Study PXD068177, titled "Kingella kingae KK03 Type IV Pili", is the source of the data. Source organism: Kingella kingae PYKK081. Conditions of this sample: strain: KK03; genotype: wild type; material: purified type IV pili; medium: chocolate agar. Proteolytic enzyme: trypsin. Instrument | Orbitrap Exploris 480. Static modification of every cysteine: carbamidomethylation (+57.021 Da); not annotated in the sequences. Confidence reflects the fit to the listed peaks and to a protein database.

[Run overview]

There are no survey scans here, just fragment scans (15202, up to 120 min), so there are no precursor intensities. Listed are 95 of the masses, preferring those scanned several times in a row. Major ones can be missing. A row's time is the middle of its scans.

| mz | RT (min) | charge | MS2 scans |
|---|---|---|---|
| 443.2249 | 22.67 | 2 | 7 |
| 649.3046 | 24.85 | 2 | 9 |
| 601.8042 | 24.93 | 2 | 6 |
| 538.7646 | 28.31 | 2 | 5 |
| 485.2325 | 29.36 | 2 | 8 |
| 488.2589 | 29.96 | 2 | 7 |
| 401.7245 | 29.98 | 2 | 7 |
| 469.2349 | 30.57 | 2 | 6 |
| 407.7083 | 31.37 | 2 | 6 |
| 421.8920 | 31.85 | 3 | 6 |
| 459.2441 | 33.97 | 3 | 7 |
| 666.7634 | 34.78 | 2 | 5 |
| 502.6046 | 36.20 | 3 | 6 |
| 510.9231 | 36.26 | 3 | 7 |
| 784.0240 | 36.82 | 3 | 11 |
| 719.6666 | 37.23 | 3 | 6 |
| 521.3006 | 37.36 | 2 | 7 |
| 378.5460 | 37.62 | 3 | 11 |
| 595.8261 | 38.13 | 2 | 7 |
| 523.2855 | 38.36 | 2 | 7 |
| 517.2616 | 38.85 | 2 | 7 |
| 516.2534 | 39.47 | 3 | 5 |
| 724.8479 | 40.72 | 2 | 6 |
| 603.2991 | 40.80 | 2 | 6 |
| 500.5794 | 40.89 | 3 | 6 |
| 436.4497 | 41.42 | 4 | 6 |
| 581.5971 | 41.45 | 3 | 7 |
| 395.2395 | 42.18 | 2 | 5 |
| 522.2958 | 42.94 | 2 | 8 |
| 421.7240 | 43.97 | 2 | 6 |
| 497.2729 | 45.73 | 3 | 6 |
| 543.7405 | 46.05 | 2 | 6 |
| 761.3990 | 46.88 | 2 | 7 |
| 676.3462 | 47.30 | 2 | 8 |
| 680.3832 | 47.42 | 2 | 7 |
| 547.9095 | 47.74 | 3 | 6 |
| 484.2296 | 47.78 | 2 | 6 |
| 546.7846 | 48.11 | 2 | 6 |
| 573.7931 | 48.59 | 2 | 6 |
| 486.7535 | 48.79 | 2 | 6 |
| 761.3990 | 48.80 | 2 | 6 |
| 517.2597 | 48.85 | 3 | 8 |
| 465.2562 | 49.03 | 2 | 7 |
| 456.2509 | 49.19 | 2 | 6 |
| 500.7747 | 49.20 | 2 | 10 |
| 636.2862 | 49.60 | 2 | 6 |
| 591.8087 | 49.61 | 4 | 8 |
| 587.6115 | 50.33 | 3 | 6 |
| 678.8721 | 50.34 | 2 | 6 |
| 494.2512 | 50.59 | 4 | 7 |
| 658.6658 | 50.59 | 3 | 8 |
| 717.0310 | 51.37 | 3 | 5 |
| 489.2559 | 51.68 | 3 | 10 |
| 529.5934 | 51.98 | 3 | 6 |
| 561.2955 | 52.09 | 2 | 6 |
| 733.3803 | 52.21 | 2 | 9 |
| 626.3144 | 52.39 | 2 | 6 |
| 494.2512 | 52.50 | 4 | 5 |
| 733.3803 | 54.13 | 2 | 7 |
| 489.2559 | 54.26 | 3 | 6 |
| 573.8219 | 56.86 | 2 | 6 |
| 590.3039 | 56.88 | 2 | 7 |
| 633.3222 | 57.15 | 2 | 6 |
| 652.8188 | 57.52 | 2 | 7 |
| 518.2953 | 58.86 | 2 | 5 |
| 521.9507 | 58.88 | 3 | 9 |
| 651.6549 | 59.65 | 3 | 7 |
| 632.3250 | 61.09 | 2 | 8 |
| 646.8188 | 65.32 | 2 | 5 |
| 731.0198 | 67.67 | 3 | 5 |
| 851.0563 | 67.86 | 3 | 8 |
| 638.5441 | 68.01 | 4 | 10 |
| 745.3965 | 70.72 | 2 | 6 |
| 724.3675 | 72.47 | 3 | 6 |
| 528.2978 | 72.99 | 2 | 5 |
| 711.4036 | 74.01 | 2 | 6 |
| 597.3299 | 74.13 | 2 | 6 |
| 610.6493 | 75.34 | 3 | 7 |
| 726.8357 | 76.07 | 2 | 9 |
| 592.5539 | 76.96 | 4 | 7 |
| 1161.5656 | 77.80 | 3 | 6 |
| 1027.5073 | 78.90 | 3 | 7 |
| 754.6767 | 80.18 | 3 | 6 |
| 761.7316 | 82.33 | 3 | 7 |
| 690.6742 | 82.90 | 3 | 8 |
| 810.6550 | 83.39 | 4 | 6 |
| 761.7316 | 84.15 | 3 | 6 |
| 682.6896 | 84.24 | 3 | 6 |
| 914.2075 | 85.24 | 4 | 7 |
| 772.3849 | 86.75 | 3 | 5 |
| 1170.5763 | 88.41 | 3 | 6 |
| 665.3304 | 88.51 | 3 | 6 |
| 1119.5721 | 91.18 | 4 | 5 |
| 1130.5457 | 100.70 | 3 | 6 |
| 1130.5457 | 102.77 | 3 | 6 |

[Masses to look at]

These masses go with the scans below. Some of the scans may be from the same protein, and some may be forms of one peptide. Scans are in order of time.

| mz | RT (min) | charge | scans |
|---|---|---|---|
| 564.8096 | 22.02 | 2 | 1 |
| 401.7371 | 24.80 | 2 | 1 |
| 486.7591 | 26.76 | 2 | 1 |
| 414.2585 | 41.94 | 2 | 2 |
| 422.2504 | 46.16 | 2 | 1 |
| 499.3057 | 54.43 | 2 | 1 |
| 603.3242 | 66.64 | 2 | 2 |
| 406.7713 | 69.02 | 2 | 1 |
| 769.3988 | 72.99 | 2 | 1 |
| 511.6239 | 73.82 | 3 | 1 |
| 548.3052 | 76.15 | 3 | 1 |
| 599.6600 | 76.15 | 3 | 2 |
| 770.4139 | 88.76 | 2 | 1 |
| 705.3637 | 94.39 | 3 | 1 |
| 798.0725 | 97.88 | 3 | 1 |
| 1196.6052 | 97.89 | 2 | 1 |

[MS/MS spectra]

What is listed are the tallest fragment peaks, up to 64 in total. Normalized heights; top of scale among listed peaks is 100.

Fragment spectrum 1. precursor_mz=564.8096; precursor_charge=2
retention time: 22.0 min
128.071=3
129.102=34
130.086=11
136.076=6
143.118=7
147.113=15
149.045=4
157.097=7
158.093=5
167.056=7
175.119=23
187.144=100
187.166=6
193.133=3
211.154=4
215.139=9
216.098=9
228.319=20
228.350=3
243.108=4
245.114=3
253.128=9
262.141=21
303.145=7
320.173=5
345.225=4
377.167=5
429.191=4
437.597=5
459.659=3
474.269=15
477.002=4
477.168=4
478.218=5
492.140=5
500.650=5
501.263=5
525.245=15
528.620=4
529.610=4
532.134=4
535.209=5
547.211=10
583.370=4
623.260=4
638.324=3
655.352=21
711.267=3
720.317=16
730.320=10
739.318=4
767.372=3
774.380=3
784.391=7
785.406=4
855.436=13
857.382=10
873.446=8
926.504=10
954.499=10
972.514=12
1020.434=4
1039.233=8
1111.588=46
Putative IDs:
* RVVGQDEAVR 99%
From: Chaperone protein ClpB (clpB, A0AAX2J6K0)
Fragment annotation: 158.093 y1-NH3+ | 175.119 y1+ | 345.225 y3+ | 474.269 y4+ | 638.324 b6-NH3+ | 655.352 b6+ | 767.372 b7-NH3+ | 774.380 y7+ | 784.391 b7+ | 855.436 b8+ | 873.446 y8+ | 926.504 a9+ | 954.499 b9+ | 972.514 y9+
Likely interfering peptide: TLSQQNYHGNATDDK, 3+, precursor 564.59. Ions: 147.113 y1+ | 215.139 b2+ | 262.141 y2+ | 377.167 y3+ | 478.218 y4+ | 720.317 y7+ | 857.382 y8+ | 1020.434 y9+

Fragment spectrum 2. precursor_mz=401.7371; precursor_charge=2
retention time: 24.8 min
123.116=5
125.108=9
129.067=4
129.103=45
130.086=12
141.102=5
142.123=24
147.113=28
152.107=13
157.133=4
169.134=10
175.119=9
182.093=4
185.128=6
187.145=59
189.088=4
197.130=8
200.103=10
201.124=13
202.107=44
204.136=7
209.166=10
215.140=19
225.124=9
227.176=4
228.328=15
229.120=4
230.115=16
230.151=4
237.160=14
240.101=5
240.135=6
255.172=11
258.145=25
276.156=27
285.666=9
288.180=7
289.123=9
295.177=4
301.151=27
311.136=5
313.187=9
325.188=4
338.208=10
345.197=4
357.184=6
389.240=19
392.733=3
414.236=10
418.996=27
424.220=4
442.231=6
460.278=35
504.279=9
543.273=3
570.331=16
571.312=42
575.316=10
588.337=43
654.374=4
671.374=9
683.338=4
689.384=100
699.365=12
Putative IDs:
* LTQAIEK 99%
From: Chaperone protein ClpB (clpB, A0AAX2J6K0)
Fragment annotation: 129.103 y1-H2O+ | 130.086 y1-NH3+ | 147.113 y1+ | 157.133 internal AI-CO | 185.128 internal AI | 187.145 a2+ | 197.130 b2-H2O+ | 200.103 internal QA | 215.140 b2+ | 230.115 internal TQ | 258.145 y2-H2O+ | 276.156 y2+ | 285.666 y5-H2O++ | 301.151 internal TQA | 313.187 internal QAI | 325.188 b3-H2O+ | 345.197 y6++ | 389.240 y3+ | 392.733 parent-H2O++ | 414.236 b4+ | 442.231 internal QAIE | 460.278 y4+ | 570.331 y5-H2O+ | 571.312 y5-NH3+ | 588.337 y5+ | 671.374 y6-H2O+ | 689.384 y6+

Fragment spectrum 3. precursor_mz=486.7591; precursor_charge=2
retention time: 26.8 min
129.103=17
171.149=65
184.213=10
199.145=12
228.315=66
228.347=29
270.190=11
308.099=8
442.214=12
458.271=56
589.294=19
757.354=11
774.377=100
Putative IDs:
* VVGQDEAVR 90%
From: Chaperone protein ClpB (clpB, A0AAX2J6K0)
Fragment annotation: 171.149 a2+ | 199.145 b2+ | 589.294 y5+ | 757.354 y7-NH3+ | 774.377 y7+

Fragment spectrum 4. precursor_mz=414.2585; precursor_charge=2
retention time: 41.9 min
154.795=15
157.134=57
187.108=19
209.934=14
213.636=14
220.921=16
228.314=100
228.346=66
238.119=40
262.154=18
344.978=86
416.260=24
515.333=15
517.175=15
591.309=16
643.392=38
Putative IDs:
* AIQVLQR 98%
From: Chaperone protein ClpB (clpB, A0AAX2J6K0)
Fragment annotation: 157.134 a2+ | 416.260 y3+ | 515.333 y4+ | 643.392 y5+

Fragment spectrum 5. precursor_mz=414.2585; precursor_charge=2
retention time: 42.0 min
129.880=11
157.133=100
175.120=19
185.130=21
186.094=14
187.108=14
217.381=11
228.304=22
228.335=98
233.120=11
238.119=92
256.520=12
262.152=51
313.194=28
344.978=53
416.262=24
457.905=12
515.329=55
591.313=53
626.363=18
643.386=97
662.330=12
Same precursor as scan 4 and at about the same time. The peaks in common include that scan's y3+, y4+ and y5+.
Putative IDs:
* AIQVLQR 99%
From: Chaperone protein ClpB (clpB, A0AAX2J6K0)
Fragment annotation: 157.133 a2+ | 175.120 y1+ | 185.130 b2+ | 416.262 y3+ | 515.329 y4+ | 626.363 y5-NH3+ | 643.386 y5+

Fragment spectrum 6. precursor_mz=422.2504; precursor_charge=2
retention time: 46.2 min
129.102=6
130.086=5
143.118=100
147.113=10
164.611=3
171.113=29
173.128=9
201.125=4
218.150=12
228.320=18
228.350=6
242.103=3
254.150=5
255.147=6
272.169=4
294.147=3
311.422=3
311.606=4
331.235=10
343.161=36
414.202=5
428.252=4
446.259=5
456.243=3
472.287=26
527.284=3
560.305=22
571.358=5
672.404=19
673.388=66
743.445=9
Putative IDs:
* AVLNDLAK 99%
From: Chaperone protein ClpB (clpB, A0AAX2J6K0)
Fragment annotation: 129.102 y1-H2O+ | 130.086 y1-NH3+ | 143.118 a2+ | 147.113 y1+ | 171.113 b2+ | 201.125 y2-NH3+ | 218.150 y2+ | 331.235 y3+ | 343.161 internal LND | 414.202 internal NDLA | 428.252 y4-H2O+ | 446.259 y4+ | 456.243 internal LNDL | 560.305 y5+ | 673.388 y6+

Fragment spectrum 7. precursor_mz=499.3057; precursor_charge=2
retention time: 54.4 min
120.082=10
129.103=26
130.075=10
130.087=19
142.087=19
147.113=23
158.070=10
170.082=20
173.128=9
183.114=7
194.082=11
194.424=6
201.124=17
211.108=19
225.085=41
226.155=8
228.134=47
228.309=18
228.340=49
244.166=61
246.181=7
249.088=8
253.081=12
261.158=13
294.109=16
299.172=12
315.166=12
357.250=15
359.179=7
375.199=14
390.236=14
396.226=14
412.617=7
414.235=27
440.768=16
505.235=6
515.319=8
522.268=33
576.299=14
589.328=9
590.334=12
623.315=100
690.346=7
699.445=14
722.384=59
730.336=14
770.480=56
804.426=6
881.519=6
Putative IDs:
* VQAALSALPK 99%
From: Chaperone protein ClpB (clpB, A0AAX2J6K0)
Fragment annotation: 129.103 y1-H2O+ | 130.087 y1-NH3+ | 147.113 y1+ | 211.108 b2-NH3+ | 226.155 y2-H2O+ | 228.134 b2+ | 244.166 y2+ | 299.172 b3+ | 357.250 y3+ | 440.768 y9-H2O++ | 515.319 y5+ | 699.445 y7+ | 770.480 y8+ | 881.519 y9-NH3+

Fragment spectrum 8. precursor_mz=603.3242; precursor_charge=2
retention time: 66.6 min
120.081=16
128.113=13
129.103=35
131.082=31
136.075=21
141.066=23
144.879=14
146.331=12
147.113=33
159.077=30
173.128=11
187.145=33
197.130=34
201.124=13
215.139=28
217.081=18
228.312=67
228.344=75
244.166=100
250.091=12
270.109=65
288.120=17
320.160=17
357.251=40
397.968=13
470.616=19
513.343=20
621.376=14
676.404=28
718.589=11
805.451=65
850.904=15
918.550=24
Putative IDs:
* ASELEYGVLPK 99%
From: Chaperone protein ClpB (clpB, A0AAX2J6K0)
Fragment annotation: 129.103 y1-H2O+ | 131.082 a2+ | 136.075 Y immonium | 141.066 b2-H2O+ | 147.113 y1+ | 159.077 b2+ | 217.081 internal SE | 244.166 y2+ | 270.109 b3-H2O+ | 288.120 b3+ | 320.160 internal YGV | 357.251 y3+ | 513.343 y5+ | 676.404 y6+ | 805.451 y7+

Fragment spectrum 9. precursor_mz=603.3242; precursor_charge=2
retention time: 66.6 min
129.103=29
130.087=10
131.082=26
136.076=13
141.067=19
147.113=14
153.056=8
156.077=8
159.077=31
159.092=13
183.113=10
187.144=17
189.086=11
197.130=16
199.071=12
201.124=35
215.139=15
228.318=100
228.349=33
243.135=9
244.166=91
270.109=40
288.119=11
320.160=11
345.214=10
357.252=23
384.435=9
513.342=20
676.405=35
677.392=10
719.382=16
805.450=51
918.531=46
The same precursor as scan 8 and at about the same time. Recurring here: scan 8's b2+, b3+, y1+, y2+, y3+, y5+, y6+ and y7+.
Putative IDs:
* ASELEYGVLPK 99%
From: Chaperone protein ClpB (clpB, A0AAX2J6K0)
Fragment annotation: 129.103 y1-H2O+ | 130.087 y1-NH3+ | 131.082 a2+ | 136.076 Y immonium | 141.067 b2-H2O+ | 147.113 y1+ | 159.077 b2+ | 215.139 internal EL-CO | 243.135 internal EL | 244.166 y2+ | 270.109 b3-H2O+ | 288.119 b3+ | 320.160 internal YGV | 357.252 y3+ | 513.342 y5+ | 676.405 y6+ | 805.450 y7+ | 918.531 y8+

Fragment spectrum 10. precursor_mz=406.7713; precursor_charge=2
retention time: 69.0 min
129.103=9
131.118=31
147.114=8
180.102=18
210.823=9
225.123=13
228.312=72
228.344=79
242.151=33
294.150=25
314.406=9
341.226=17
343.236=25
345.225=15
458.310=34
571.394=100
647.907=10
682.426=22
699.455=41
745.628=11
Putative IDs:
* IQLIGLR 99%
From: Chaperone protein ClpB (clpB, A0AAX2J6K0)
Fragment annotation: 225.123 b2-NH3+ | 242.151 b2+ | 345.225 y3+ | 458.310 y4+ | 571.394 y5+ | 682.426 y6-NH3+ | 699.455 y6+

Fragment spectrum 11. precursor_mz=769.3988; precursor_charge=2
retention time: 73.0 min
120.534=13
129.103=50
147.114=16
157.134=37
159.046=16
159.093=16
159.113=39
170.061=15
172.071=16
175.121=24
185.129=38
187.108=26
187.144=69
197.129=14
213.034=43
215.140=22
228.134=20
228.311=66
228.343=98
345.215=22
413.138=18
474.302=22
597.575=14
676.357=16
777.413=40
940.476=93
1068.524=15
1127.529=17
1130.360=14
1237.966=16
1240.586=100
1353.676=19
Putative IDs:
* ALLN[Deamidated]GQYTSDSVIR 90%
From: Chaperone protein ClpB (clpB, A0AAX2J6K0)
Fragment annotation: 157.134 a2+ | 175.121 y1+ | 185.129 b2+ | 474.302 y4+ | 676.357 y6+ | 777.413 y7+ | 940.476 y8+ | 1068.524 y9+ | 1240.586 y11+ | 1353.676 y12+

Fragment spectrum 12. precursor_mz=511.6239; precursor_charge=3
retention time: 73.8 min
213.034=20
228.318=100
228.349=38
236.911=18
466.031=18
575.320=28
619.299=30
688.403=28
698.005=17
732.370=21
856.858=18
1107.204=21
Putative IDs:
* KPYSVILLDEVEK 90%
From: Chaperone protein ClpB (clpB, A0AAX2J6K0)
Fragment annotation: 575.320 b5+ | 619.299 y5+ | 688.403 b6+ | 732.370 y6+

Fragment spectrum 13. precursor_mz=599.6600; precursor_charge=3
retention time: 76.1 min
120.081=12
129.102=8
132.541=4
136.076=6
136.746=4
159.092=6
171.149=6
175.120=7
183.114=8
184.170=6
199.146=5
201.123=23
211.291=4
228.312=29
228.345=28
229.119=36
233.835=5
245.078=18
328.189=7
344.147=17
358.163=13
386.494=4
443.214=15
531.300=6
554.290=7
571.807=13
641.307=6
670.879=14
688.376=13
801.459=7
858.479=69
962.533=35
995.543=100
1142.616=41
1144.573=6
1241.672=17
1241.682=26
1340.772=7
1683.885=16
Putative IDs:
* IDEVVVFHGLSQANIR 99%
From: Chaperone protein ClpB (clpB, A0AAX2J6K0)
Fragment annotation: 120.081 F immonium | 171.149 internal VV-CO | 175.120 y1+ | 199.146 internal VV | 201.123 a2+ | 229.119 b2+ | 245.078 internal DE | 328.189 internal EVV | 344.147 internal DEV | 358.163 b3+ | 443.214 internal DEVV | 571.807 y10++ | 670.879 y12++ | 688.376 y6+ | 801.459 y7+ | 858.479 y8+ | 995.543 y9+ | 1142.616 y10+ | 1241.672 y11+ | 1683.885 y15+

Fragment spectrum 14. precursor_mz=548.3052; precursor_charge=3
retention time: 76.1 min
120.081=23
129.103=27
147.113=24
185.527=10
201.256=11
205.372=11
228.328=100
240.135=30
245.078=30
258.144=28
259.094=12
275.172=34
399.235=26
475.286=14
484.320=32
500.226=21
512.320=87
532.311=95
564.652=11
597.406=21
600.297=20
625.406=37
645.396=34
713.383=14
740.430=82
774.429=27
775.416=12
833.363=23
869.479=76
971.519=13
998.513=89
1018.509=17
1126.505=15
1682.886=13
Putative IDs:
* RLELIDEEIGSLQK 99%
From: Chaperone protein ClpB (clpB, A0AAX2J6K0)
Fragment annotation: 129.103 y1-H2O+ | 147.113 y1+ | 245.078 internal DE | 258.144 y2-NH3+ | 259.094 internal EE | 275.172 y2+ | 399.235 b3+ | 475.286 y4+ | 512.320 b4+ | 532.311 y5+ | 597.406 a5+ | 625.406 b5+ | 645.396 y6+ | 740.430 b6+ | 774.429 y7+ | 869.479 b7+ | 998.513 b8+ | 1018.509 y9+

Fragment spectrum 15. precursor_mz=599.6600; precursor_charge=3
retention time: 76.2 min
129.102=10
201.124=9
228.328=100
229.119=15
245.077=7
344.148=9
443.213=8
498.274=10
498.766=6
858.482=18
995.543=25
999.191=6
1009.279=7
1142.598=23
Same precursor as scan 13 and at about the same time. The peaks in common include that scan's b2+, y8+, y9+ and y10+.
Putative IDs:
* IDEVVVFHGLSQANIR 90%
From: Chaperone protein ClpB (clpB, A0AAX2J6K0)
Fragment annotation: 201.124 a2+ | 229.119 b2+ | 245.077 internal DE | 344.148 internal DEV | 443.213 internal DEVV | 498.274 y9++ | 498.766 b9++ | 858.482 y8+ | 995.543 y9+ | 1142.598 y10+

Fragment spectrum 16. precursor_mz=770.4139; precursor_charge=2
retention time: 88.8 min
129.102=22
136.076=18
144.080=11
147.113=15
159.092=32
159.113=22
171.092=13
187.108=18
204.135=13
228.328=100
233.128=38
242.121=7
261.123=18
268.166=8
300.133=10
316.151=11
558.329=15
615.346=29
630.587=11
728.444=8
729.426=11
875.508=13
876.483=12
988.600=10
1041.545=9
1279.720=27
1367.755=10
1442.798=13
Putative IDs:
* PYGSFLFLGPTGVGK 99%
From: Chaperone protein ClpB (clpB, A0AAX2J6K0)
Fragment annotation: 129.102 y1-H2O+ | 136.076 Y immonium | 147.113 y1+ | 187.108 y2-NH3+ | 204.135 y2+ | 233.128 a2+ | 261.123 b2+ | 268.166 internal LGP | 300.133 b3-H2O+ | 558.329 y6+ | 615.346 y7+ | 728.444 y8+ | 875.508 y9+ | 988.600 y10+ | 1279.720 y13+ | 1442.798 y14+

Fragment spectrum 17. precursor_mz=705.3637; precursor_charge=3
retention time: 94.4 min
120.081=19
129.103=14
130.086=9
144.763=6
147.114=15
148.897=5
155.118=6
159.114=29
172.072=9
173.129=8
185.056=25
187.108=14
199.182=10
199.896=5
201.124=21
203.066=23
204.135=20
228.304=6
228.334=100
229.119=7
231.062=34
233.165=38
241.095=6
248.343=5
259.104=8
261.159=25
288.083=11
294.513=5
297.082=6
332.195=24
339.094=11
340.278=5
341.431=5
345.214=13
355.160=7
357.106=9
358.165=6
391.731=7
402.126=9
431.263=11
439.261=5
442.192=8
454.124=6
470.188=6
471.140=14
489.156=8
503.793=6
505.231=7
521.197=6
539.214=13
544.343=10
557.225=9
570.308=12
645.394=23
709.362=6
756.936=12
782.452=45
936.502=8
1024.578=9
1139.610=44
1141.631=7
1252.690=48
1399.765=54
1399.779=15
Putative IDs:
* DDGNSLIFIDEIHTLVGAGK 99%
From: Chaperone protein ClpB (clpB, A0AAX2J6K0)
Fragment annotation: 120.081 F immonium | 129.103 y1-H2O+ | 130.086 y1-NH3+ | 147.114 y1+ | 172.072 internal GN | 173.129 internal SL-CO | 187.108 y2-NH3+ | 201.124 internal SL | 203.066 a2+ | 204.135 y2+ | 229.119 internal ID | 231.062 b2+ | 233.165 internal IF-CO | 241.095 internal GNS-H2O | 259.104 internal GNS | 261.159 internal IF | 288.083 b3+ | 332.195 y4+ | 391.731 y8++ | 402.126 b4+ | 431.263 y5+ | 489.156 b5+ | 503.793 y10-H2O++ | 505.231 internal FIDE | 544.343 y6+ | 570.308 y11++ | 645.394 y7+ | 782.452 y8+ | 1024.578 y10+ | 1139.610 y11+ | 1252.690 y12+ | 1399.765 y13+

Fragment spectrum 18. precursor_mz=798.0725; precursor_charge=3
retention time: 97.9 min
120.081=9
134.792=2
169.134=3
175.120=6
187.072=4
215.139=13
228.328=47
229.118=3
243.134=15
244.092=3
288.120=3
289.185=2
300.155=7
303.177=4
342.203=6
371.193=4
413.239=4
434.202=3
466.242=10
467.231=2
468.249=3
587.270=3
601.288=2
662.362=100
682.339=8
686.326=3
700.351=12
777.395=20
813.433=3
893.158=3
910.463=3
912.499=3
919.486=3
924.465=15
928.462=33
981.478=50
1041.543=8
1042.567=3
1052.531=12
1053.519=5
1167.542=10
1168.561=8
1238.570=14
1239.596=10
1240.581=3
Putative IDs:
* LEVSEAALDLIADAGFDPVYGAR 99%
From: Chaperone protein ClpB (clpB, A0AAX2J6K0)
Fragment annotation: 120.081 F immonium | 175.120 y1+ | 187.072 internal AD | 215.139 a2+ | 229.118 internal EV | 243.134 b2+ | 244.092 internal DAG | 288.120 internal SEA | 300.155 internal ALD | 303.177 y3+ | 342.203 b3+ | 371.193 internal AALD | 413.239 internal ALDL | 466.242 y4+ | 662.362 y6+ | 682.339 b7-H2O+ | 700.351 b7+ | 777.395 y7+ | 813.433 b8+ | 910.463 b9-H2O+ | 924.465 y8+ | 928.462 b9+ | 981.478 y9+ | 1041.543 b10+ | 1052.531 y10+ | 1167.542 y11+ | 1238.570 y12+

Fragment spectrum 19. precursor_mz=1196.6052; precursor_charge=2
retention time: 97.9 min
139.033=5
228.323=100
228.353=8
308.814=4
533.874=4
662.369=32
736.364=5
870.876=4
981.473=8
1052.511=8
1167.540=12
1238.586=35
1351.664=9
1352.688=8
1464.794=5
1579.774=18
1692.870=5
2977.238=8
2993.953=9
The same neutral mass as scan 18, at another charge and at about the same time. The peaks in common include that scan's y6+, y9+, y10+, y11+ and y12+.
Putative IDs:
* LEVSEAALDLIADAGFDPVYGAR 90%
From: Chaperone protein ClpB (clpB, A0AAX2J6K0)
Fragment annotation: 662.369 y6+ | 981.473 y9+ | 1052.511 y10+ | 1167.540 y11+ | 1238.586 y12+ | 1351.664 y13+ | 1579.774 y15+ | 1692.870 y16+

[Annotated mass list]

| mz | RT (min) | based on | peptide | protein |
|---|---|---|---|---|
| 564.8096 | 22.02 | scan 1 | RVVGQDEAVR | clpB |
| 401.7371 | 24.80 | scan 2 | LTQAIEK | clpB |
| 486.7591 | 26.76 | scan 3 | VVGQDEAVR | clpB |
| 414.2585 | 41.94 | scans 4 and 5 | AIQVLQR | clpB |
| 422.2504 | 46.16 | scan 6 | AVLNDLAK | clpB |
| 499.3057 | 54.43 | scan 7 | VQAALSALPK | clpB |
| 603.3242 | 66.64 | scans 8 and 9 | ASELEYGVLPK | clpB |
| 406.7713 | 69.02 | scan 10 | IQLIGLR | clpB |
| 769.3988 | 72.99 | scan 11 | ALLN[Deamidated]GQYTSDSVIR | clpB |
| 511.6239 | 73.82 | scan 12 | KPYSVILLDEVEK | clpB |
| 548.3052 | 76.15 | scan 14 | RLELIDEEIGSLQK | clpB |
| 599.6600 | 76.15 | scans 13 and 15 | IDEVVVFHGLSQANIR | clpB |
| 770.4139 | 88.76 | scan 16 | PYGSFLFLGPTGVGK | clpB |
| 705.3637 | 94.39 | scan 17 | DDGNSLIFIDEIHTLVGAGK | clpB |
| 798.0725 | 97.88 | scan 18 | LEVSEAALDLIADAGFDPVYGAR | clpB |
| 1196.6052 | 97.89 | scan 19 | LEVSEAALDLIADAGFDPVYGAR | clpB |

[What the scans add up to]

- Scans 1, 2, 3, 4, 5, 6, 7, 8, 9, 10, 11, 12, 13, 14, 15, 16, 17, 18 and 19: 15 peptides of Chaperone protein ClpB (clpB, A0AAX2J6K0). These scans cover residues 64-73, 136-142, 190-196, 261-288, 440-453, 498-508, 571-580, 599-613, 671-683, 759-774, 779-785, 795-817 and 834-847 of its 858 residues.